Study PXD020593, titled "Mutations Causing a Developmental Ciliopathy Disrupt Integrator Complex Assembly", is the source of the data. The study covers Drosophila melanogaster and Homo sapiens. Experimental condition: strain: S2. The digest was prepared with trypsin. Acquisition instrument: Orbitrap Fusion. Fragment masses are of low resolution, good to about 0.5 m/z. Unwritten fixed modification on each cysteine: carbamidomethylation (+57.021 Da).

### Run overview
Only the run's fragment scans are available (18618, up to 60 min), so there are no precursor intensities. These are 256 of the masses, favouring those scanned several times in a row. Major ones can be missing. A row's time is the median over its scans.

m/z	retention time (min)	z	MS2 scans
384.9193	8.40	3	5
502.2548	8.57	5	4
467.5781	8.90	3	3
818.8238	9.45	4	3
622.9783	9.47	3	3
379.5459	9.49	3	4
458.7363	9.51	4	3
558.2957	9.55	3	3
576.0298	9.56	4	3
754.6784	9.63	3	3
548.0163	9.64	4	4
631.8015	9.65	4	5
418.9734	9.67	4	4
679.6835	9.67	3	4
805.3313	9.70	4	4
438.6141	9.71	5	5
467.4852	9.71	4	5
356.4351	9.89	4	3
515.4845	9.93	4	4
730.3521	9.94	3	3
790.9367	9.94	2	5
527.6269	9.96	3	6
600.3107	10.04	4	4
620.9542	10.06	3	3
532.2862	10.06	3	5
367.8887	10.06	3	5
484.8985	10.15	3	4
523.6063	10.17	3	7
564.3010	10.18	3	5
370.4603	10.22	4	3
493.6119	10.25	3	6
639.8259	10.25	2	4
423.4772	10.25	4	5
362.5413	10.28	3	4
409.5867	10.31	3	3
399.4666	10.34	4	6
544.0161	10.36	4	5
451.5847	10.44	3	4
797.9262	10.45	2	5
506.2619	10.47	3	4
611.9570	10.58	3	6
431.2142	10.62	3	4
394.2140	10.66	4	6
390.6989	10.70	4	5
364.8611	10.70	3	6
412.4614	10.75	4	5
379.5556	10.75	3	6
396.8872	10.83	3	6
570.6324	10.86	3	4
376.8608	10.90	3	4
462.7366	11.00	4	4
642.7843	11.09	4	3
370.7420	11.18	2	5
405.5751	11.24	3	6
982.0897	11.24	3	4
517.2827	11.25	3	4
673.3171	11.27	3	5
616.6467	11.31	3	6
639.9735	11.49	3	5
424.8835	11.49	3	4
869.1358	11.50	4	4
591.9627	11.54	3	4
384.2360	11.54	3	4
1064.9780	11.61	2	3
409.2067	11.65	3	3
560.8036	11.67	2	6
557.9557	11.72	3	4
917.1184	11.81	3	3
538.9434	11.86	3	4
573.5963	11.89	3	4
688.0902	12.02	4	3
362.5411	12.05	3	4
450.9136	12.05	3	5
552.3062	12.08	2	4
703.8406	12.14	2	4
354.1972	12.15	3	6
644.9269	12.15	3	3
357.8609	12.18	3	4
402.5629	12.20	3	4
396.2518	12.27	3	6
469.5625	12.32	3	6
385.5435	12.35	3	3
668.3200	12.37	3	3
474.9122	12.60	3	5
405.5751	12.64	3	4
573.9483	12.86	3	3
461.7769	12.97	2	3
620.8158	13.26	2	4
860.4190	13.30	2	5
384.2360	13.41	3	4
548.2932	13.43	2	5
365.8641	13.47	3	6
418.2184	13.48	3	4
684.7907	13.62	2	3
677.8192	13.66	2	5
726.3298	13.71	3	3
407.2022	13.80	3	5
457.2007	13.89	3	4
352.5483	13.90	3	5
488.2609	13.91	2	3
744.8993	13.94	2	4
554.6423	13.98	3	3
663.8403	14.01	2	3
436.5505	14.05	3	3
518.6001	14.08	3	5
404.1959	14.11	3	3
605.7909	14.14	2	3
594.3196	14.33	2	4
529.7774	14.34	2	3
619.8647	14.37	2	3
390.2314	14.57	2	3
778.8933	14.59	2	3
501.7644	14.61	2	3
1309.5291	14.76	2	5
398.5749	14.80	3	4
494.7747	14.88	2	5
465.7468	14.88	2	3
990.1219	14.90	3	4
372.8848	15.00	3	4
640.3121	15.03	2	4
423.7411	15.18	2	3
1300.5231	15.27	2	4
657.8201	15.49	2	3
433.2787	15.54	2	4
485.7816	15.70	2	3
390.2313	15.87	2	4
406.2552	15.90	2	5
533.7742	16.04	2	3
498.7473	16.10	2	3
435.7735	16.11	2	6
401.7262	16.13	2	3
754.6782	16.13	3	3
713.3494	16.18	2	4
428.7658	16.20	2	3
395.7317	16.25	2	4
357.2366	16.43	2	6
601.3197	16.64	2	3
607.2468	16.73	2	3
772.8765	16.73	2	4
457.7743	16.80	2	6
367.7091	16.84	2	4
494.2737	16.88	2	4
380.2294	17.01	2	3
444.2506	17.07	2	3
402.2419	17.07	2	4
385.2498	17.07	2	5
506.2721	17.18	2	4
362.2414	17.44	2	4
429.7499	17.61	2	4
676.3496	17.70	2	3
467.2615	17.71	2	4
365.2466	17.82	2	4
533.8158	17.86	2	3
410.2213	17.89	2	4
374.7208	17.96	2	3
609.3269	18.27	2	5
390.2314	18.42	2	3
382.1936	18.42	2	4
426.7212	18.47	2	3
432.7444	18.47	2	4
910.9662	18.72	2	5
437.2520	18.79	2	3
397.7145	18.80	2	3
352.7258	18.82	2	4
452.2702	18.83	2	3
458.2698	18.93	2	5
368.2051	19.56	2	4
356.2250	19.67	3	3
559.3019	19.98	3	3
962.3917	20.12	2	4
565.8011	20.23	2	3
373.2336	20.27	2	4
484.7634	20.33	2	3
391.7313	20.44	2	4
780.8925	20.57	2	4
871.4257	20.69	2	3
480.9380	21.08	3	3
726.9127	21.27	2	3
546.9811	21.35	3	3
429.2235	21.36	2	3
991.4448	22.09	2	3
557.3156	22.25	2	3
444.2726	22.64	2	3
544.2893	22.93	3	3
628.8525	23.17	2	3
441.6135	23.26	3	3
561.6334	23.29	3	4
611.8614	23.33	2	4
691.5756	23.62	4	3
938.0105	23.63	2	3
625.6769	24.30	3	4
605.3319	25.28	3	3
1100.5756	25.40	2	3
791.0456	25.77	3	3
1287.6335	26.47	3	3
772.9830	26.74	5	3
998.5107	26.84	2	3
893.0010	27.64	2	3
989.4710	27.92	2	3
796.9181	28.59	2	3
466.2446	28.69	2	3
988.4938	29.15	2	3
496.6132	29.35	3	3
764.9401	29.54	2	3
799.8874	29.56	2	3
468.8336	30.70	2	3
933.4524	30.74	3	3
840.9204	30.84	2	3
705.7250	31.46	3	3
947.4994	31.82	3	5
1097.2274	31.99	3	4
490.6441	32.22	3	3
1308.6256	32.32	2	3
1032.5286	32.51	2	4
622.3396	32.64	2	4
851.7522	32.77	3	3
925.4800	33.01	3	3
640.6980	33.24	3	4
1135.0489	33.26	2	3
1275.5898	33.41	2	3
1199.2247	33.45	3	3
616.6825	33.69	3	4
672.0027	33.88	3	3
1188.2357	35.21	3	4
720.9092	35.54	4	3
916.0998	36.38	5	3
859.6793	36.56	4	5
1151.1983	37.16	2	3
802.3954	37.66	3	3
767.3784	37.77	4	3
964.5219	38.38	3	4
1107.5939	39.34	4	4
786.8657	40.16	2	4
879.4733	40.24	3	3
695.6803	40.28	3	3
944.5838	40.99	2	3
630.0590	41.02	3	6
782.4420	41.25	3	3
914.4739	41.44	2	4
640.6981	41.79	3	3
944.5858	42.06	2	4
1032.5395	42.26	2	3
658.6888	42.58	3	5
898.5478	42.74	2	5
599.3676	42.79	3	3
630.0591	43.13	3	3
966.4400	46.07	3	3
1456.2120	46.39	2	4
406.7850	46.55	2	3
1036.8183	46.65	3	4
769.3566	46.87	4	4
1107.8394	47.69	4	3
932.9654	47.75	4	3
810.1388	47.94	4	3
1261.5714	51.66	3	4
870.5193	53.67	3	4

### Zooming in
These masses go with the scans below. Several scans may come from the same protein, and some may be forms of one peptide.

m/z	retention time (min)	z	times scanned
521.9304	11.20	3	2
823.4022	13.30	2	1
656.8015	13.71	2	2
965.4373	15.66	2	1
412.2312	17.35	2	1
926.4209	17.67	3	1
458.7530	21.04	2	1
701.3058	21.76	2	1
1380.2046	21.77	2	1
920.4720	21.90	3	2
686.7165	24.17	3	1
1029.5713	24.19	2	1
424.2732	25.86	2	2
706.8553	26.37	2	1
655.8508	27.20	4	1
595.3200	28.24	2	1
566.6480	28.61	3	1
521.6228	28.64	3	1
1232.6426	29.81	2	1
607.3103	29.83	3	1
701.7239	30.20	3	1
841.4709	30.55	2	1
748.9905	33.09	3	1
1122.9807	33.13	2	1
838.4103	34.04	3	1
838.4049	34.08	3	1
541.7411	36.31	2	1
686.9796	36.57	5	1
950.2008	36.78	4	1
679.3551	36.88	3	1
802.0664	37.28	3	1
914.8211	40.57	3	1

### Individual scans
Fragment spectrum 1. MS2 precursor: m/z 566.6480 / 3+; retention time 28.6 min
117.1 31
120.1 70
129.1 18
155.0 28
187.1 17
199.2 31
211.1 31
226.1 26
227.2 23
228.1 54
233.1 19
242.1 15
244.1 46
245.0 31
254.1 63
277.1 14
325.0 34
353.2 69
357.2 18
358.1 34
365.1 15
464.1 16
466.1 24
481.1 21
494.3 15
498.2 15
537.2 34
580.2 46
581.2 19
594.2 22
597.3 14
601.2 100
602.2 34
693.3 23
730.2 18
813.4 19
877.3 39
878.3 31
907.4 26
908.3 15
Peak identities: y2 +PK at 244.1, y3 +L at 357.2, y5 +PM[Oxidation] at 601.2, y6 +E at 730.2, y7 +F at 877.3, b2 +VQ at 228.1, b3 +P at 325.0, b5 +GV at 481.1, b6 +V at 580.2, b7 +L at 693.3, y1-H2O at 129.1, y2-H2O at 226.1, y8-H2O^2+ at 494.3, b4-NH3 at 365.1, b5-NH3 at 464.1, imm F at 120.1, b6 M+1 at 581.2, y5 M+1 at 602.2
Top candidate: VQPGVVLQFEPM[Oxidation]LPK (prob. 0.99)
From: Integrator complex subunit 6 (IntS6, Q9W485)

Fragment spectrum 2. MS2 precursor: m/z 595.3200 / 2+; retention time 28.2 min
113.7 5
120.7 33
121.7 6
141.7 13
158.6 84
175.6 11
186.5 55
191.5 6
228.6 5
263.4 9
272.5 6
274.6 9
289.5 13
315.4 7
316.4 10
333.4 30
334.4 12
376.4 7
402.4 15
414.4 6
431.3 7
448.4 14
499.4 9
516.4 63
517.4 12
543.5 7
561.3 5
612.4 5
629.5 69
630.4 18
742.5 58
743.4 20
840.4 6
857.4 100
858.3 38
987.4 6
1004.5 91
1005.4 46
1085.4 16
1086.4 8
Peak identities: y2 +NR at 289.5, y3 +L at 402.4, y4 +N at 516.4, y5 +L at 629.5, y6 +L at 742.5, y7 +D at 857.4, y8 +F at 1004.5, b2 +NA at 186.5, b3 +F at 333.4, b4 +D at 448.4, b5 +L at 561.3, y4-NH3 at 499.4, y5-NH3 at 612.4, b3-NH3 at 316.4, b4-NH3 at 431.3, b5-H2O at 543.5, y4 M+1 at 517.4, y5 M+1 at 630.4, y6 M+1 at 743.4, y7 M+1 at 858.3, y8 M+1 at 1005.4
Top candidate: NAFDLLNLNR (prob. 0.99)
From: Integrator complex subunit 6 (IntS6, Q9W485)

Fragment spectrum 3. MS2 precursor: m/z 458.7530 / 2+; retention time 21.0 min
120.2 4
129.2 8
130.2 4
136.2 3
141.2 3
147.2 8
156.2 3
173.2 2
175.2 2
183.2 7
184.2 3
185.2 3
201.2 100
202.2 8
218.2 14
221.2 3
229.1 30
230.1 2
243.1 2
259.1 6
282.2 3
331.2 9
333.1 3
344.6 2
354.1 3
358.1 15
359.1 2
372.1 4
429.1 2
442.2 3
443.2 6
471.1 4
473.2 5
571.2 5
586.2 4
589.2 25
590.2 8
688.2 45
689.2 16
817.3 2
Peak identities: y1 +K at 147.2, y2 +A at 218.2, y3 +I at 331.2, y5 +EE at 589.2, y6 +V at 688.2, b2 +DL at 229.1, b5 +VEE at 586.2, y1-H2O at 129.2, y4-H2O at 442.2, y4-NH3 at 443.2, y5-H2O at 571.2, a2 at 201.2, y5 M+1 at 590.2, y6 M+1 at 689.2
Top candidate: DLVEEIAK (prob. 0.99)
From: Integrator complex subunit 6 (IntS6, Q9W485)

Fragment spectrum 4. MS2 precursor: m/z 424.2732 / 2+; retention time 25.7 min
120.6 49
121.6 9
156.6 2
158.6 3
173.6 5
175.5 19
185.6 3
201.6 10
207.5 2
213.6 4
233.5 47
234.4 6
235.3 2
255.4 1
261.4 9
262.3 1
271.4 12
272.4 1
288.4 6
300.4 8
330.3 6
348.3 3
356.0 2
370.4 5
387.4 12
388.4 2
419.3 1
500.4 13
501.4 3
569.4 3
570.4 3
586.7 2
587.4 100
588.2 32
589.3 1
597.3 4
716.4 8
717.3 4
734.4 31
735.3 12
Peak identities: y1 +R at 175.5, y2 +L at 288.4, y3 +V at 387.4, y4 +L at 500.4, y5 +S at 587.4, y6 +F at 734.4, b2 +LF at 261.4, b3 +S at 348.3, y2-NH3 at 271.4, y3-NH3 at 370.4, y5-H2O at 569.4, y5-NH3 at 570.4, b3-H2O at 330.3, a2 at 233.5, y3 M+1 at 388.4, y4 M+1 at 501.4, y5 M+1 at 588.2, y6 M+1 at 735.3
Top candidate: LFSLVLR (prob. 0.85); LFSIVLR (prob. 0.15)
From: Integrator complex subunit 6 (IntS6, Q9W485) (or a close relative)

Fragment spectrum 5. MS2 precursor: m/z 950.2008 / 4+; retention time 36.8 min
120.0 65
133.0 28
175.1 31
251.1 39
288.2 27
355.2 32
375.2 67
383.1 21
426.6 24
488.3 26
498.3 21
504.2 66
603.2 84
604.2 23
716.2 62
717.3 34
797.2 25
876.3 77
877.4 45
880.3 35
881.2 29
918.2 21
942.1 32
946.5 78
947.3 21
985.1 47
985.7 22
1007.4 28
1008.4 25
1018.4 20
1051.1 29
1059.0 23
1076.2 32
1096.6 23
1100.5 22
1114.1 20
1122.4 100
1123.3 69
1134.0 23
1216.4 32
Peak identities: y1 +R at 175.1, y2 +L at 288.2, y3 +S at 375.2, y4 +E at 504.2, y5 +V at 603.2, y6 +I at 716.2, y7 +C at 876.3, y8 +M at 1007.4, y9 +D at 1122.4, b17^2+ at 985.1, a2 at 251.1, imm F at 120.0, y5 M+1 at 604.2, y6 M+1 at 717.3, y7 M+1 at 877.4, y9 M+1 at 1123.3
Top candidate: DYSQLLEHLNLVKGDQDMQSDFVDMCIVESLR (prob. 0.90)
From: Integrator complex subunit 6 (IntS6, Q9W485)

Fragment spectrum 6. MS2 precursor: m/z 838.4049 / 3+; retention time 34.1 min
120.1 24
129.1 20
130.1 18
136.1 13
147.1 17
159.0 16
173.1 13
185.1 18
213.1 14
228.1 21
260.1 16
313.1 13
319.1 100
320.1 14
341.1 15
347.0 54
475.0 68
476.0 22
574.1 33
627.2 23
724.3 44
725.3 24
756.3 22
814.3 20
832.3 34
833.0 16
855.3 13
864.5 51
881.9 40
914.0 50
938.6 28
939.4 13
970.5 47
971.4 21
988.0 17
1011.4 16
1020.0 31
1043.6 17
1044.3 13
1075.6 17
Peak identities: y1 +K at 147.1, y2 +L at 260.1, y5 +FGY at 627.2, y6 +P at 724.3, y13^2+ at 756.3, y14^2+ +N[Deamidated] at 814.3, y15^2+ +T at 864.5, y16^2+ +V at 914.0, y17^2+ +I at 970.5, y18^2+ +V at 1020.0, b2 +CW at 347.0, b3 +Q at 475.0, b4 +V at 574.1, y1-H2O at 129.1, y15-H2O^2+ at 855.3, a2 at 319.1, y18-NH3^2+ or y18-H2O^2+ at 1011.4, parent-H2O^3+ at 832.3, imm F at 120.1, imm Y at 136.1, imm W at 159.0, b3 M+1 at 476.0, y6 M+1 at 725.3
Top candidate: CWQVIVTN[Deamidated]GM[Oxidation]HGFELPFGYLK (prob. 0.95)
From: Integrator complex subunit 6 (IntS6, Q9W485)

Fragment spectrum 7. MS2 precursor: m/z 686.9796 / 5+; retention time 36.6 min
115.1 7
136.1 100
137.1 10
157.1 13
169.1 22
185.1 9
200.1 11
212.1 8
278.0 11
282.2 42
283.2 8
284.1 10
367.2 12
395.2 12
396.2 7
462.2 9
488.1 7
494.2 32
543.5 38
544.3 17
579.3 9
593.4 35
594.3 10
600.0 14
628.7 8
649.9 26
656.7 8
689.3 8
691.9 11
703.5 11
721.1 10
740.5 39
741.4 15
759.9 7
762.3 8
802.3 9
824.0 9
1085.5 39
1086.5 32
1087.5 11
Peak identities: y2 +HK at 284.1, y6 at 762.3, y9 +PIL at 1085.5, y9^2+ at 543.5, y10^2+ +L at 600.0, y11^2+ +L at 656.7, y12^2+ +A at 691.9, y13^2+ +P at 740.5, b13^2+ at 721.1, a2 at 115.1, a3 at 212.1, imm Y at 136.1, y9 M+1 at 1086.5
Top candidate: AAPNFSQVHLYVLAYNYPALLPILHDLIHK (prob. 0.90)
From: Integrator complex subunit 6 (IntS6, Q9W485)

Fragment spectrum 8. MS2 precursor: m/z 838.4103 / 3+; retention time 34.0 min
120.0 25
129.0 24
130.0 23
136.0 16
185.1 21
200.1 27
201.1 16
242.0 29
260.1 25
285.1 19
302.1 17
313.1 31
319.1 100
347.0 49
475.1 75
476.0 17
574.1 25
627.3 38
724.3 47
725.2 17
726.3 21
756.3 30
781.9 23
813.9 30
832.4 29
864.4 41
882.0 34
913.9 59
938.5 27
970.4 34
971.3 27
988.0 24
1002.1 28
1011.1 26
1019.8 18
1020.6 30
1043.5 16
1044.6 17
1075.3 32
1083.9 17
The same precursor as scan 6 and at about the same time. The peaks in common include scan 6's y5, y6, y13^2+, y14^2+, y15^2+, y16^2+, y17^2+ and y18^2+.
Peak identities: y2 +LK at 260.1, y5 +FGY at 627.3, y6 +P at 724.3, y13^2+ at 756.3, y14^2+ +N[Deamidated] at 813.9, y15^2+ +T at 864.4, y16^2+ +V at 913.9, y17^2+ +I at 970.4, y18^2+ +V at 1019.8, y19^2+ +Q at 1083.9, b2 +CW at 347.0, b3 +Q at 475.1, b4 +V at 574.1, y1-H2O at 129.0, y2-H2O at 242.0, y18-H2O^2+ at 1011.1, a2 at 319.1, parent-H2O^3+ at 832.4, imm F at 120.0, imm Y at 136.0, b3 M+1 at 476.0, y6 M+1 at 725.2
Top candidate: CWQVIVTN[Deamidated]GM[Oxidation]HGFELPFGYLK (prob. 0.80); CWQVIVTNGM[Oxidation]HGFELPFGYLK isolated at M+1 (prob. 0.05)
From: Integrator complex subunit 6 (IntS6, Q9W485)

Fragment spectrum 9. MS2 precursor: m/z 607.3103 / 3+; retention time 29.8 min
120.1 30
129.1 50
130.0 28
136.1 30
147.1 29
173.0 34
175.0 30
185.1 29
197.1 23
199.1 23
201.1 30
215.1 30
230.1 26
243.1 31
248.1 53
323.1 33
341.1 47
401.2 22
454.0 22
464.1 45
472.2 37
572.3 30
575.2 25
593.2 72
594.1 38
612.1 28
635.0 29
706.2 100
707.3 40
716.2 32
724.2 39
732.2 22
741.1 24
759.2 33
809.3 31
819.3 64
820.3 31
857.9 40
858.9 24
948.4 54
Peak identities: y1 +K at 147.1, y2 +T at 248.1, y4 +TD at 464.1, y5 +E at 593.2, y6 +L at 706.2, y7 +L at 819.3, y8 +E at 948.4, b4 at 472.2, b7 +SAE at 759.2, y1-H2O at 129.1, y2-H2O at 230.1, y5-H2O at 575.2, b4-H2O at 454.0, b6-H2O at 612.1, b7-H2O at 741.1, y5 M+1 at 594.1, y6 M+1 at 707.3, y7 M+1 at 820.3
Top candidate: ETQLSAEIELLETDTK (prob. 0.99)
From: Adaptor protein complex 2, mu subunit, isoform A (AP-2mu, O62530)

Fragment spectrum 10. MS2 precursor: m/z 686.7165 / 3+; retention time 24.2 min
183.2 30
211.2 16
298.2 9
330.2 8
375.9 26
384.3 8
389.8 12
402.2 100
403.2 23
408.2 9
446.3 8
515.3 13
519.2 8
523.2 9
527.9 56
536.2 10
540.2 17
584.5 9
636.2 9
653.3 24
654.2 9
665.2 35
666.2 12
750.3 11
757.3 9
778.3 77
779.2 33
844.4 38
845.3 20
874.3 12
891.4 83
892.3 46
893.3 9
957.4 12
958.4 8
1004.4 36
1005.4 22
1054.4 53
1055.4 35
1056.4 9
Peak identities: y4 at 402.2, y5 +I at 515.3, y7 +NQ at 757.3, y8 +S at 844.4, y9 +L at 957.4, y10 +P at 1054.4, y10^2+ at 527.9, y11^2+ +L at 584.5, b4 at 408.2, b5 +Q at 536.2, b6 +E at 665.2, b7 +I at 778.3, b7^2+ at 389.8, b8 +I at 891.4, b8^2+ at 446.3, b9 +L at 1004.4, b8-NH3 at 874.3, a7 at 750.3, y4 M+1 at 403.2, b6 M+1 at 666.2, b7 M+1 at 779.2, y8 M+1 at 845.3, b8 M+1 at 892.3, y9 M+1 at 958.4, b9 M+1 at 1005.4, y10 M+1 at 1055.4
Top candidate: NGVHQEIILPLSNQIPGTK (prob. 0.99)
From: Integrator complex subunit 6 (IntS6, Q9W485)

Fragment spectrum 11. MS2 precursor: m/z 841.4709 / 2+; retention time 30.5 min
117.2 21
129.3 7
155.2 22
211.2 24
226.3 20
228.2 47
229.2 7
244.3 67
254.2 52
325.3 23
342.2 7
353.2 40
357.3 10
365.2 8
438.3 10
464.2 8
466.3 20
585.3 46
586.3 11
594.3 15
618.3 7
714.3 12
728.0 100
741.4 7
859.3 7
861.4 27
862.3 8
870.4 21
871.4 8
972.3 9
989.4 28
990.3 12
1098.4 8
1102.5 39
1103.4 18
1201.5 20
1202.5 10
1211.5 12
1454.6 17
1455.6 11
Against scan 1, the neutral mass is about 15.99 Da lighter. Recurring here: scan 1's b2, b3, y2 and y3. Shifted by that mass: scan 1's y5 to 585.3, y6 to 714.3, y7 to 861.4.
Peak identities: y2 +PK at 244.3, y3 +L at 357.3, y5 +PM at 585.3, y6 +E at 714.3, y7 +F at 861.4, y8 +Q at 989.4, y9 +L at 1102.5, y10 +V at 1201.5, y13 +PGV at 1454.6, y13^2+ at 728.0, b2 +VQ at 228.2, b3 +P at 325.3, y1-H2O at 129.3, y8-NH3 at 972.3, b2-NH3 at 211.2, b4-NH3 at 365.2, b5-NH3 at 464.2, y5 M+1 at 586.3, y7 M+1 at 862.3, y8 M+1 at 990.3, y9 M+1 at 1103.4, y10 M+1 at 1202.5, y13 M+1 at 1455.6
Top candidate: VQPGVVLQFEPMLPK (prob. 0.99)
From: Integrator complex subunit 6 (IntS6, Q9W485)

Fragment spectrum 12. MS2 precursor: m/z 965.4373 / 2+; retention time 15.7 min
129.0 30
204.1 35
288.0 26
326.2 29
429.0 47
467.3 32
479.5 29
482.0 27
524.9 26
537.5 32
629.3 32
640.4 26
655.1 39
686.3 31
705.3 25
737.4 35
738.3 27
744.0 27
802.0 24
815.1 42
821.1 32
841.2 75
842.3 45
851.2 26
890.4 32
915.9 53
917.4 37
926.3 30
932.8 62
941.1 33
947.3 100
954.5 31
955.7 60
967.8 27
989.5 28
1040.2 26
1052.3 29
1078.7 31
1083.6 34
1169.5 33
Peak identities: y2 +GK at 204.1, y8 at 841.2, y9 +I at 954.5, y11 +TN at 1169.5, y1-H2O at 129.0, b4-H2O at 429.0, y8 M+1 at 842.3
Top candidate: EETSVNTTNISGTDNYGK (prob. 0.60); something unlisted (prob. 0.40)
From: FI19405p1 (GATAd, Q9VKZ0), if the peptide is right

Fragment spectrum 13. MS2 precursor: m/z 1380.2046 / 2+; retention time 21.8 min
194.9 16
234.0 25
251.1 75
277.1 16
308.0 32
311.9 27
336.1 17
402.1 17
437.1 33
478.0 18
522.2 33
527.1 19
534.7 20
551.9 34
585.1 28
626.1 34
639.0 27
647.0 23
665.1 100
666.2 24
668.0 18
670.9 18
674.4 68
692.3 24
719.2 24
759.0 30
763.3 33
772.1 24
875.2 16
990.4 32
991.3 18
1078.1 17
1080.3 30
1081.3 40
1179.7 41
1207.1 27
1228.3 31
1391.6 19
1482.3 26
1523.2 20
Peak identities: y10 at 1080.3, y11 +V at 1179.7, y13 +IV at 1391.6, b2 +LH at 251.1, b3 +G at 308.0, b4 +E at 437.1, b6 +ID at 665.1, b9 +PVE at 990.4, b22^2+ at 1228.3, b6-H2O at 647.0, a5 at 522.2, b6 M+1 at 666.2, b9 M+1 at 991.3
Top candidate: LHGEIDPVENYTIVVPQPTHQSSAK (prob. 0.90)
From: Integrator complex subunit 6 (IntS6, Q9W485)

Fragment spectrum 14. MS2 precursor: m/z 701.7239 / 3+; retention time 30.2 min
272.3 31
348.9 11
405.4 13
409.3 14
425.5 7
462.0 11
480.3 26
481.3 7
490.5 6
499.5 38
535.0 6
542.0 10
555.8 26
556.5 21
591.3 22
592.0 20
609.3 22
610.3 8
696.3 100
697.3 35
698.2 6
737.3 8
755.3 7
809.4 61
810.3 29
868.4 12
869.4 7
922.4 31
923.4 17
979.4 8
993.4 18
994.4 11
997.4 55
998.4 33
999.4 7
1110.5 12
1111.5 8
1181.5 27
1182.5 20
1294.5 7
Peak identities: y2 +PR at 272.3, y3 +H at 409.3, y4 +A at 480.3, y5 +E at 609.3, y6 +S at 696.3, y6^2+ at 348.9, y7 +L at 809.4, y7^2+ at 405.4, y8 +L at 922.4, y9 +A at 993.4, b7 at 755.3, b8 +L at 868.4, b9 +E at 997.4, b9^2+ at 499.5, b10 +L at 1110.5, b10^2+ at 555.8, b11 +A at 1181.5, b12 +L at 1294.5, b7-H2O at 737.3, b9-H2O^2+ at 490.5, y8^2+ or y4-H2O at 462.0, b11^2+ or y5-H2O at 591.3, b9-H2O or y18-NH3^2+ at 979.4, y4 M+1 at 481.3, y5 M+1 at 610.3, y6 M+1 at 697.3, y7 M+1 at 810.3, b8 M+1 at 869.4, y8 M+1 at 923.4, y9 M+1 at 994.4, b9 M+1 at 998.4, b10 M+1 at 1111.5, b11 M+1 at 1182.5
Top candidate: EAAIRDVLELALLSEAHPR (prob. 0.99)
From: GM01970p (Rrp46, Q95TW1)

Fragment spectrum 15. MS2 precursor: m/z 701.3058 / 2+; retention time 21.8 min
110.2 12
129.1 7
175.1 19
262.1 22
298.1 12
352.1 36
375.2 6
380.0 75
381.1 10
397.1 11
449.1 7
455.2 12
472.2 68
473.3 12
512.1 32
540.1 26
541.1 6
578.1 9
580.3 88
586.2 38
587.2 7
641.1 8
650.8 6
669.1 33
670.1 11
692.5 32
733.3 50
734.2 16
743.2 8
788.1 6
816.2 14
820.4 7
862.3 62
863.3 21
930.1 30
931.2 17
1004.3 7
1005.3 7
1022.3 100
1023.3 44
Peak identities: y1 +R at 175.1, y2 +S at 262.1, y3 +L at 375.2, y4 +P at 472.2, y5 +N at 586.2, y6 +F at 733.3, y7 +E at 862.3, y8 +C at 1022.3, y9^2+ +H at 580.3, b3 +[Gln->pyro-Glu]-QMH at 380.0, b4 +C at 540.1, b5 +E at 669.1, b6 +F at 816.2, b7 +N at 930.1, y4-NH3 at 455.2, y8-H2O at 1004.3, a3 at 352.1, a5 at 641.1, a6 at 788.1, a4 or y8^2+ at 512.1, parent-H2O^2+ at 692.5, b3 M+1 at 381.1, y4 M+1 at 473.3, b4 M+1 at 541.1, y5 M+1 at 587.2, b5 M+1 at 670.1, y6 M+1 at 734.2, y7 M+1 at 863.3, b7 M+1 at 931.2, y8 M+1 at 1023.3
Top candidate: [Gln->pyro-Glu]-QMHCEFNPLSR (prob. 0.99)
From: GM01970p (Rrp46, Q95TW1)

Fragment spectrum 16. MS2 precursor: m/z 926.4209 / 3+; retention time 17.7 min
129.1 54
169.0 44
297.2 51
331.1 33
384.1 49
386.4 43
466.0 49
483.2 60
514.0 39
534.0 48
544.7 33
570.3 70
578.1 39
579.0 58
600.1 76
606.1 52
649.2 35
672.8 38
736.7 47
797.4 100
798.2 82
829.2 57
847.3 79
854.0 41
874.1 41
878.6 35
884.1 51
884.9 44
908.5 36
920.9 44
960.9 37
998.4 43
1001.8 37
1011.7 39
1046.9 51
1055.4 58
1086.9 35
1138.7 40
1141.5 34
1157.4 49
Peak identities: -
Top candidate: unknown

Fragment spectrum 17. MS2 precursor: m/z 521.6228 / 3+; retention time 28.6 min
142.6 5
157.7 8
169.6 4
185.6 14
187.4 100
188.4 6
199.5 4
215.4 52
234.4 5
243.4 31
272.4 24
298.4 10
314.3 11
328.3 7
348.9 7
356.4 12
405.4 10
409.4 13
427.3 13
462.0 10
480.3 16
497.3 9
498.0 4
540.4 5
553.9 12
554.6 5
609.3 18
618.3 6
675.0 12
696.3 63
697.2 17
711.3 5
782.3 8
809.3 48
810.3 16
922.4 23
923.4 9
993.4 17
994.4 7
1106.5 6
Against scan 14, this peptide measures about 540.30 Da lighter. Recurring here: that scan's y4, y5, y6, y6^2+, y7, y7^2+, y8 and y9. Moved by the same mass: scan 14's b7 to 215.4 (b2 here), b8 to 328.3 (b3 here).
Peak identities: y2 +PR at 272.4, y3 +H at 409.4, y4 +A at 480.3, y5 +E at 609.3, y6 +S at 696.3, y6^2+ at 348.9, y7 +L at 809.3, y7^2+ at 405.4, y8 +L at 922.4, y8^2+ at 462.0, y9 +A at 993.4, y9^2+ at 497.3, y10 +L at 1106.5, y10^2+ at 553.9, y11^2+ +E at 618.3, y12^2+ +L at 675.0, b2 +DV at 215.4, b3 +L at 328.3, y6 M+1 at 697.2, y7 M+1 at 810.3, y8 M+1 at 923.4, y9 M+1 at 994.4
Top candidate: DVLELALLSEAHPR (prob. 0.99)
From: GM01970p (Rrp46, Q95TW1)

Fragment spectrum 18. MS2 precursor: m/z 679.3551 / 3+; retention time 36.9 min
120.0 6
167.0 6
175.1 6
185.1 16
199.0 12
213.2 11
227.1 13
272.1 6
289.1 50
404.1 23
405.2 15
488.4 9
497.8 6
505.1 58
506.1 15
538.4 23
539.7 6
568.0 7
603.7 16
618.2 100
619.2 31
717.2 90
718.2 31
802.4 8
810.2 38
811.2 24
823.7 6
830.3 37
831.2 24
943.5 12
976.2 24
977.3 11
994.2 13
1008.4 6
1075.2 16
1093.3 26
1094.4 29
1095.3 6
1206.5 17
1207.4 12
Peak identities: y1 +R at 175.1, y3 +GG at 289.1, y4 +D at 404.1, y5 +T at 505.1, y6 +I at 618.2, y7 +V at 717.2, y8 +I at 830.3, y9 +I at 943.5, b4 at 568.0, b6 +LE at 810.2, b8 +PS at 994.2, b8^2+ at 497.8, b9 +V at 1093.3, b10 +I at 1206.5, b10^2+ at 603.7, y3-NH3 at 272.1, b8-H2O at 976.2, b9-H2O^2+ at 538.4, imm F at 120.0, y5 M+1 at 506.1, y6 M+1 at 619.2, y7 M+1 at 718.2, b6 M+1 at 811.2, y8 M+1 at 831.2, b8-H2O M+1 at 977.3, b10 M+1 at 1207.4
Top candidate: CPFYLEPSVIIVITDGGR (prob. 0.99)
From: Integrator complex subunit 6 (IntS6, Q9W485)

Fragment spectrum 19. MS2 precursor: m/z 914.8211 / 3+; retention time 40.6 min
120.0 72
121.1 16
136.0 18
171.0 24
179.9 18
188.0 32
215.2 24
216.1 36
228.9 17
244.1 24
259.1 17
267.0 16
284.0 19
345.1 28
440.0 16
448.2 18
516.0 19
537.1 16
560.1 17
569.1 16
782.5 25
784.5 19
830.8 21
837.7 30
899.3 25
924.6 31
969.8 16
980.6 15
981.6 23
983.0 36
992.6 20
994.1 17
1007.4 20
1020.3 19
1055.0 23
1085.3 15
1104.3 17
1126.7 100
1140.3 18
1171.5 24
Peak identities: y3 +WDK at 448.2, y7 at 899.3, y10 +GSK at 1171.5, y16^2+ at 924.6, y18^2+ +FL at 1055.0, y20^2+ +SG at 1126.7, b2 +NT at 216.1, b7 at 782.5, y2-H2O at 244.1, b5-H2O at 560.1, a2 at 188.0, b3-H2O or y5^2+ at 345.1, imm F at 120.0, imm Y at 136.0
Top candidate: NTFQSGFLSILYSIGSKPLQLWDK (prob. 0.45); NTFQSGFLSILYSIGSKPLQIWDK (prob. 0.45)
From: Cilia- and flagella-associated protein 20 (Bug22, Q9VKV8) (or a close relative)

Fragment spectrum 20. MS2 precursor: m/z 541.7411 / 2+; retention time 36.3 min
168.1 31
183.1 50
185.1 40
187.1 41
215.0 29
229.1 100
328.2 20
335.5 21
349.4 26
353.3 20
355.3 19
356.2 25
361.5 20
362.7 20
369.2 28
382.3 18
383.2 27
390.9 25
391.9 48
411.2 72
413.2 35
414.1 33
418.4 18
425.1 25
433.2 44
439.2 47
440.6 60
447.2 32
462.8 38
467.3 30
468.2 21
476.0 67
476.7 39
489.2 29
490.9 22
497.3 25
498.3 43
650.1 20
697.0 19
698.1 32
Peak identities: -
Top candidate: unassigned

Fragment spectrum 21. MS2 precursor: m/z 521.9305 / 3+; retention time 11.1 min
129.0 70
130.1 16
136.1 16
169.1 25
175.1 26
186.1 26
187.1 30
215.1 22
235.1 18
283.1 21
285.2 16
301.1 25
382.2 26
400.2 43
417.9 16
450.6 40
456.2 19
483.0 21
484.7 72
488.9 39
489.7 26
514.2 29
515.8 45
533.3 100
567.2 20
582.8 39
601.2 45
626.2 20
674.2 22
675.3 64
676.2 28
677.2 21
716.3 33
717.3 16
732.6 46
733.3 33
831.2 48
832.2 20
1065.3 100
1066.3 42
Peak identities: y1 +R at 175.1, y4 +PIE at 514.2, y5 +S at 601.2, y5^2+ at 301.1, y6 +D at 716.3, y7 +D at 831.2, y8^2+ +H at 484.7, y9 +P at 1065.3, y9^2+ at 533.3, y10^2+ +V at 582.8, y12^2+ +GK at 675.3, y12^3+ at 450.6, y13^2+ +D at 732.6, y13^3+ at 488.9, b2 +VD at 215.1, b4 +GK at 400.2, b4-H2O at 382.2, a2 at 187.1, parent-H2O^3+ at 515.8, y6 M+1 at 717.3, y7 M+1 at 832.2, y9 M+1 at 1066.3
Top candidate: VDGKVPHDDSPIER (prob. 0.99)
From: Integrator complex subunit 6 (IntS6, Q9W485)

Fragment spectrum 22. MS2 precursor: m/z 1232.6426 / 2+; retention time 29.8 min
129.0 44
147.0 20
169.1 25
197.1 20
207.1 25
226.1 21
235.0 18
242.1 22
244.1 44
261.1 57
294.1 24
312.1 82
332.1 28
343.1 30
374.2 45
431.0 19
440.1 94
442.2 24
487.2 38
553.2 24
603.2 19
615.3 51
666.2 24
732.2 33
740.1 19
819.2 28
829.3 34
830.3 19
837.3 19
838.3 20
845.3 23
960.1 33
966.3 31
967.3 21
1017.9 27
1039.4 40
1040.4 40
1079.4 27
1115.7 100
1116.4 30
Peak identities: y1 +K at 147.0, y2 +N at 261.1, y3 +L at 374.2, y4 +I at 487.2, y5 +Q at 615.3, y7 +TL at 829.3, y9 +PL at 1039.4, y16^2+ at 960.1, y17^2+ +D at 1017.9, y19^2+ +PV at 1115.7, b2 +SF at 235.0, b3 +P at 332.1, b7 at 837.3, b8 +E at 966.3, b9 +I at 1079.4, y1-H2O at 129.0, y2-NH3 at 244.1, b7-H2O at 819.2, a2 at 207.1, y7 M+1 at 830.3, b8 M+1 at 967.3
Top candidate: SFPVDKYEIEGCPLTLQILNK (prob. 0.99)
From: Integrator complex subunit 6 (IntS6, Q9W485)

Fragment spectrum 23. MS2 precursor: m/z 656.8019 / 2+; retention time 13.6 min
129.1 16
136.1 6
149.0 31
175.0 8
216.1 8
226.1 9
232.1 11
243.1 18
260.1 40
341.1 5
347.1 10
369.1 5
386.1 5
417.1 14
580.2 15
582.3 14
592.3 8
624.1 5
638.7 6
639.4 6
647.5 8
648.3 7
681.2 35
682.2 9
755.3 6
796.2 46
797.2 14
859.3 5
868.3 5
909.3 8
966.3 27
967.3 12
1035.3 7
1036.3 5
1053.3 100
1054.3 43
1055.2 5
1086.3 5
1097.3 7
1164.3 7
Peak identities: y1 +R at 175.0, y4 +GQG at 417.1, y5 +Y at 580.2, y6 +T at 681.2, y6^2+ at 341.1, y7 +D at 796.2, y8 +I at 909.3, y9 +G at 966.3, y10 +S at 1053.3, b2 +MQ at 260.1, b3 +S at 347.1, y10-H2O at 1035.3, y11-NH3 at 1164.3, y11-H2O^2+ at 582.3, b2-NH3 at 243.1, b4-H2O at 386.1, a8 at 868.3, y2 or a2 at 232.1, parent-H2O^2+ at 647.5, imm Y at 136.1, y6 M+1 at 682.2, y7 M+1 at 797.2, y9 M+1 at 967.3, y10 M+1 at 1054.3
Top candidate: MQSGIDTYGQGR (prob. 0.99)
From: Integrator complex subunit 6 (IntS6, Q9W485)

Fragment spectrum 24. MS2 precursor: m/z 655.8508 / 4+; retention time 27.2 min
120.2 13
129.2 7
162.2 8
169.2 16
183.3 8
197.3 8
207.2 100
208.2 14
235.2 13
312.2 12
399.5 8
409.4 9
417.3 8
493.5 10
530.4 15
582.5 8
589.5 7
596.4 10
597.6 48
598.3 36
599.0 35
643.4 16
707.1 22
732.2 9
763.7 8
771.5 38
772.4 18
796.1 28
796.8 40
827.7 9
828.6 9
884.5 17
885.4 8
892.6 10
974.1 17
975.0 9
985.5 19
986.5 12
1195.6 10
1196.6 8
Against scan 22, this peptide measures about 156.10 Da heavier. The peaks in common include scan 22's b2. Moved by the same mass: scan 22's y2 to 417.3 (y3 here), y3 to 530.4 (y4 here), y4 to 643.4 (y5 here), y5 to 771.5 (y6 here), y7 to 985.5 (y8 here).
Peak identities: y3 +NKR at 417.3, y4 +L at 530.4, y5 +I at 643.4, y6 +Q at 771.5, y7 +L at 884.5, y8 +T at 985.5, y8^2+ at 493.5, y10 +PL at 1195.6, y10^2+ at 598.3, y12^2+ +GC at 707.1, y15^2+ +EIE at 892.6, y16^2+ +Y at 974.1, y20^3+ at 796.1, b2 +SF at 235.2, a2 at 207.2, imm F at 120.2, y6 M+1 at 772.4, y7 M+1 at 885.4, y8 M+1 at 986.5, y10 M+1 at 1196.6
Top candidate: SFPVDKYEIEGCPLTLQILNKR (prob. 0.99)
From: Integrator complex subunit 6 (IntS6, Q9W485)

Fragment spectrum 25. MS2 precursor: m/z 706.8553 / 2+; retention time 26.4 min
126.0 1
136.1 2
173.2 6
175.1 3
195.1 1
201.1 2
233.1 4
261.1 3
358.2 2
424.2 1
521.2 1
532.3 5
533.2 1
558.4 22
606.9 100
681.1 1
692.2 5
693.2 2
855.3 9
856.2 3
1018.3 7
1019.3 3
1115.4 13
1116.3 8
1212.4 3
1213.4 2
Peak identities: y1 +R at 175.1, y4 +PFL at 532.3, y5 +C at 692.2, y6 +Y at 855.3, y7 +Y at 1018.3, y8 +P at 1115.4, y9 +P at 1212.4, y9^2+ at 606.9, b2 +SI at 201.1, a2 at 173.2, y8^2+ or b5 at 558.4, imm Y at 136.1, y4 M+1 at 533.2, y6 M+1 at 856.2, y7 M+1 at 1019.3, y8 M+1 at 1116.3, y9 M+1 at 1213.4
Top candidate: SIPPYYCPFLR (prob. 0.99)
From: Integrator complex subunit 6 (IntS6, Q9W485)

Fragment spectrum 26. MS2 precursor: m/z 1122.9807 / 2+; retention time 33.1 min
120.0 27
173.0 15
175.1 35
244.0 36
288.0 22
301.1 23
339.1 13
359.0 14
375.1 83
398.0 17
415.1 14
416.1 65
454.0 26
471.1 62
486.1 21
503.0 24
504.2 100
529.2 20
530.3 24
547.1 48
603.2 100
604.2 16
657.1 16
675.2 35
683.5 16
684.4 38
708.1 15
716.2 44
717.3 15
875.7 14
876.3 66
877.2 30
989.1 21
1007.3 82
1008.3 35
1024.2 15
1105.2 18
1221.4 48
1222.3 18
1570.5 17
Against scan 5, the neutral mass is about 1552.83 Da lighter. Shared peaks include scan 5's y1, y2, y3, y4, y5, y6, y7 and y8.
Peak identities: y1 +R at 175.1, y2 +L at 288.0, y3 +S at 375.1, y4 +E at 504.2, y5 +V at 603.2, y6 +I at 716.2, y7 +C at 876.3, y8 +M at 1007.3, y10 +VD at 1221.4, y13 +SDF at 1570.5, b2 +GD at 173.0, b3 +Q at 301.1, b4 +D at 416.1, b5 +M at 547.1, b6 +Q at 675.2, b9 +SDF at 1024.2, y4-H2O at 486.1, b4-H2O at 398.0, b5-H2O at 529.2, b5-NH3 at 530.3, b6-H2O at 657.1, b10-H2O at 1105.2, imm F at 120.0, y5 M+1 at 604.2, y6 M+1 at 717.3, y8 M+1 at 1008.3, y10 M+1 at 1222.3
Top candidate: GDQDMQSDFVDMCIVESLR (prob. 0.99)
From: Integrator complex subunit 6 (IntS6, Q9W485)

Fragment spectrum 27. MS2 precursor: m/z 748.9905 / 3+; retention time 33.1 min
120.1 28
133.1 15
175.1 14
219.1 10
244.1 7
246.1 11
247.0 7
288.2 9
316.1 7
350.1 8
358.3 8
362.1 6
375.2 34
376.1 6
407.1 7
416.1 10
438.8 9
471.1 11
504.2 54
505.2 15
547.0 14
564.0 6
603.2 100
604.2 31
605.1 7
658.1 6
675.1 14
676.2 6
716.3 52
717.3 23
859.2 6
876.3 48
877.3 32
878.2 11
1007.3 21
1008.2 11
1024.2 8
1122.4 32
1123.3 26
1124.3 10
The same neutral mass as scan 26, at another charge and at about the same time. Shared peaks include scan 26's y1, y2, y3, y4, y5, y6, y7 and y8.
Peak identities: y1 +R at 175.1, y2 +L at 288.2, y3 +S at 375.2, y4 +E at 504.2, y5 +V at 603.2, y6 +I at 716.3, y7 +C at 876.3, y7^2+ at 438.8, y8 +M at 1007.3, y9 +D at 1122.4, b4 at 416.1, b5 +M at 547.0, b6 +Q at 675.1, b9 +SDF at 1024.2, b6-NH3 at 658.1, b8-H2O at 859.2, imm F at 120.1, y3 M+1 at 376.1, y4 M+1 at 505.2, y5 M+1 at 604.2, y6 M+1 at 717.3, y8 M+1 at 1008.2
Top candidate: GDQDMQSDFVDMCIVESLR (prob. 0.99)
From: Integrator complex subunit 6 (IntS6, Q9W485)

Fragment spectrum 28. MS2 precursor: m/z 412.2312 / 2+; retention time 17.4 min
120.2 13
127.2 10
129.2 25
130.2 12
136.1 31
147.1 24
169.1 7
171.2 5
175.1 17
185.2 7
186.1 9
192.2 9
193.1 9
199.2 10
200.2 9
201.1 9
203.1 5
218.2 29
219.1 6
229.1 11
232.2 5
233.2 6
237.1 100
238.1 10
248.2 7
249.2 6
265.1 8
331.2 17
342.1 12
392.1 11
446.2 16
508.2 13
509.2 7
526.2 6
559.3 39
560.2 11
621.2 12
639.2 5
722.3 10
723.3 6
Peak identities: y1 +K at 147.1, y2 +A at 218.2, y3 +I at 331.2, y4 +D at 446.2, y5 +L at 559.3, y6 +Y at 722.3, b2 +TY at 265.1, y1-H2O at 129.2, y2-NH3 at 201.1, a2 at 237.1, imm Y at 136.1, y5 M+1 at 560.2, y6 M+1 at 723.3
Top candidate: TYLDIAK (prob. 0.99)
From: Integrator complex subunit 6 (IntS6, Q9W485)

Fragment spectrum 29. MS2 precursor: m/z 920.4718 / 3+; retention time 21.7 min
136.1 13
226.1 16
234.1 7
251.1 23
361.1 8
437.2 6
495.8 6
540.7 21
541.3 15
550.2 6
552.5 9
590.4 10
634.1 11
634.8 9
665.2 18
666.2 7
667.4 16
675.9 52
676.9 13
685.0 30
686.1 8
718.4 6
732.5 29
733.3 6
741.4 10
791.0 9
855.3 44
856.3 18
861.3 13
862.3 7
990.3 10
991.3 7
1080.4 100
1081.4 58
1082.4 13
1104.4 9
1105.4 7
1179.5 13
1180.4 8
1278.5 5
Same neutral mass as scan 13, at another charge and at about the same time. Shared peaks include that scan's b2, b4, b6, b9, y10 and y11.
Peak identities: y8 at 855.3, y10 +PQ at 1080.4, y10^2+ at 540.7, y11 +V at 1179.5, y11^2+ at 590.4, y12 +V at 1278.5, b2 +LH at 251.1, b4 +GE at 437.2, b5 +I at 550.2, b6 +D at 665.2, b8 +PV at 861.3, b9 +E at 990.3, b9^2+ at 495.8, b10 +N at 1104.4, b11^2+ +Y at 634.1, b12^2+ +T at 685.0, b13^2+ +I at 741.4, b14^2+ +V at 791.0, b12-H2O^2+ at 675.9, b13-H2O^2+ at 732.5, y15^3+ or b10^2+ at 552.5, imm Y at 136.1, b6 M+1 at 666.2, y8 M+1 at 856.3, b8 M+1 at 862.3, b9 M+1 at 991.3, y10 M+1 at 1081.4, y11 M+1 at 1180.4
Top candidate: LHGEIDPVENYTIVVPQPTHQSSAK (prob. 0.99)
From: Integrator complex subunit 6 (IntS6, Q9W485)

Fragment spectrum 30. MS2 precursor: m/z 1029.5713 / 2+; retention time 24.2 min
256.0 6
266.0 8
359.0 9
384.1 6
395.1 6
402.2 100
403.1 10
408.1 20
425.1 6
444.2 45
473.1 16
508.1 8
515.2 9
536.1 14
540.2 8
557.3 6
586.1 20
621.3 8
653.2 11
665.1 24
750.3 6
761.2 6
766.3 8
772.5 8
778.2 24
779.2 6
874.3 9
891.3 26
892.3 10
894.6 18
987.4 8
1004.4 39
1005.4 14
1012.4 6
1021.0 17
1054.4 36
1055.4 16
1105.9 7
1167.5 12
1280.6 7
The same neutral mass as scan 10, at another charge and at about the same time. Recurring here: that scan's b5, b6, b7, b8, b9, y4, y5 and y10.
Peak identities: y4 at 402.2, y5 +I at 515.2, y10 at 1054.4, y11 +L at 1167.5, y12 +I at 1280.6, y16^2+ at 894.6, b4 at 408.1, b5 +Q at 536.1, b6 +E at 665.1, b7 +I at 778.2, b8 +I at 891.3, b9 +L at 1004.4, b14^2+ at 772.5, y4-H2O at 384.1, b7-NH3 at 761.2, b8-NH3 at 874.3, b9-NH3 at 987.4, a5 at 508.1, a7 at 750.3, y4 M+1 at 403.1, b7 M+1 at 779.2, b8 M+1 at 892.3, b9 M+1 at 1005.4, y10 M+1 at 1055.4
Top candidate: NGVHQEIILPLSNQIPGTK (prob. 0.99)
From: Integrator complex subunit 6 (IntS6, Q9W485)

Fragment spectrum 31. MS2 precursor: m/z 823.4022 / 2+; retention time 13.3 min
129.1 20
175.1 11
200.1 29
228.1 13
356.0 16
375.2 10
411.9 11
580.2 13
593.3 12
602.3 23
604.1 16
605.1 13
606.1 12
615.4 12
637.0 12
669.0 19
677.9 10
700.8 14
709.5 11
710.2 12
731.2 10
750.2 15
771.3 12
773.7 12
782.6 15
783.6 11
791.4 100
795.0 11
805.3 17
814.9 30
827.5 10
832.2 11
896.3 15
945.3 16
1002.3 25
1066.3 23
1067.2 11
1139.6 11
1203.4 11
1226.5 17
Peak identities: y1 +R at 175.1, y3 +SL at 375.2, y7 at 795.0, y8 +T at 896.3, y10 +GL at 1066.3, y11 +H at 1203.4, y11^2+ at 602.3, b2 +NL at 228.1, b3 +Q at 356.0, b5 +SH at 580.2, b6 +G at 637.0, b7 +L at 750.2, a2 at 200.1, y10 M+1 at 1067.2
Top candidate: NLQSHGLTSM[Oxidation]GESLR (prob. 0.99)
From: Integrator complex subunit 6 (IntS6, Q9W485)

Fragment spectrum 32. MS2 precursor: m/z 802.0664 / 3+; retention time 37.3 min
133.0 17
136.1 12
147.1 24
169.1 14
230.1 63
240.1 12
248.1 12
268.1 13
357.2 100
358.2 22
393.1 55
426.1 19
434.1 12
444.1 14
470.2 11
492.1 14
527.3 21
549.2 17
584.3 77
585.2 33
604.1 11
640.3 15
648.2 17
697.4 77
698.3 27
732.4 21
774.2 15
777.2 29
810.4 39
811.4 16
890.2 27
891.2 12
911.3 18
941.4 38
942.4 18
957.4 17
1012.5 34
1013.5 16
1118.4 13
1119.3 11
Peak identities: y1 +K at 147.1, y3 +PL at 357.2, y4 +L at 470.2, y5 +G at 527.3, y6 +G at 584.3, y7 +I at 697.4, y8 +L at 810.4, y9 +M at 941.4, y10 +A at 1012.5, b5 at 444.1, b6 +C at 604.1, b8 +AV at 774.2, b12^2+ at 640.3, b14^2+ +LA at 732.4, b17^2+ +MLI at 911.3, b3-H2O at 240.1, b5-H2O at 426.1, a3 at 230.1, y3 M+1 at 358.2, y6 M+1 at 585.2, y7 M+1 at 698.3, y8 M+1 at 811.4, y9 M+1 at 942.4, y10 M+1 at 1013.5
Top candidate: GSIDACAVNCACLAMLIGGLPLK (prob. 0.99)
From: GM01970p (Rrp46, Q95TW1)

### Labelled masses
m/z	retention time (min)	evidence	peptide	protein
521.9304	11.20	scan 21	VDGKVPHDDSPIER	IntS6
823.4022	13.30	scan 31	NLQSHGLTSM[Oxidation]GESLR	IntS6
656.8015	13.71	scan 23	MQSGIDTYGQGR	IntS6
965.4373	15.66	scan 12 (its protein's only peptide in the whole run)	EETSVNTTNISGTDNYGK (uncertain)	GATAd, if the peptide is right (rests on one peptide)
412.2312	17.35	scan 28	TYLDIAK	IntS6
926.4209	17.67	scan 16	unknown	-
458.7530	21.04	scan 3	DLVEEIAK	IntS6
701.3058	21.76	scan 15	[Gln->pyro-Glu]-QMHCEFNPLSR	Rrp46
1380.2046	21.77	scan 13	LHGEIDPVENYTIVVPQPTHQSSAK	IntS6
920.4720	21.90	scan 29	LHGEIDPVENYTIVVPQPTHQSSAK	IntS6
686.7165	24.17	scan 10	NGVHQEIILPLSNQIPGTK	IntS6
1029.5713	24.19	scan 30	NGVHQEIILPLSNQIPGTK	IntS6
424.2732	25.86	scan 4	LFSLVLR	IntS6 (or a close relative)
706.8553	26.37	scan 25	SIPPYYCPFLR	IntS6
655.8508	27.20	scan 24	SFPVDKYEIEGCPLTLQILNKR	IntS6
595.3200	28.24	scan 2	NAFDLLNLNR	IntS6
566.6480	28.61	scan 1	VQPGVVLQFEPM[Oxidation]LPK	IntS6
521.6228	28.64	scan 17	DVLELALLSEAHPR	Rrp46
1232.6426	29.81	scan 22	SFPVDKYEIEGCPLTLQILNK	IntS6
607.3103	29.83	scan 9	ETQLSAEIELLETDTK	AP-2mu
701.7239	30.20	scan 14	EAAIRDVLELALLSEAHPR	Rrp46
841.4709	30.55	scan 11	VQPGVVLQFEPMLPK	IntS6
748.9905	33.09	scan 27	GDQDMQSDFVDMCIVESLR	IntS6
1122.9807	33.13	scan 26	GDQDMQSDFVDMCIVESLR	IntS6
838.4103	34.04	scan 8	CWQVIVTN[Deamidated]GM[Oxidation]HGFELPFGYLK (uncertain)	IntS6
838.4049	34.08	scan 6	CWQVIVTN[Deamidated]GM[Oxidation]HGFELPFGYLK	IntS6
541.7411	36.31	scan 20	unknown	-
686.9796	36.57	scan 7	AAPNFSQVHLYVLAYNYPALLPILHDLIHK	IntS6
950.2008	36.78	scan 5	DYSQLLEHLNLVKGDQDMQSDFVDMCIVESLR	IntS6
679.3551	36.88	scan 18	CPFYLEPSVIIVITDGGR	IntS6
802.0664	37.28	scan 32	GSIDACAVNCACLAMLIGGLPLK	Rrp46
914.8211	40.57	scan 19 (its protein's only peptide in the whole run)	NTFQSGFLSILYSIGSKPLQLWDK (I or L uncertain)	Bug22 (or a close relative) (rests on one peptide)

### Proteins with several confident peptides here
- Scans 1, 2, 3, 4, 5, 6, 7, 8, 10, 11, 13, 18, 21, 22, 23, 24, 25, 26, 27, 28, 29, 30 and 31: 18 peptides of Integrator complex subunit 6 (IntS6, Q9W485). These scans cover residues 26-32, 82-136, 141-159, 171-177, 187-200, 229-243, 340-361, 366-416, 435-445, 538-562, 574-581 and 1214-1245 of its 1284 residues. 1 of the peptides could also come from a close relative.
- Scans 14, 15, 17 and 32: 4 peptides of GM01970p (Rrp46, Q95TW1). These scans cover residues 16-26, 81-99 and 113-135 of its 233 residues.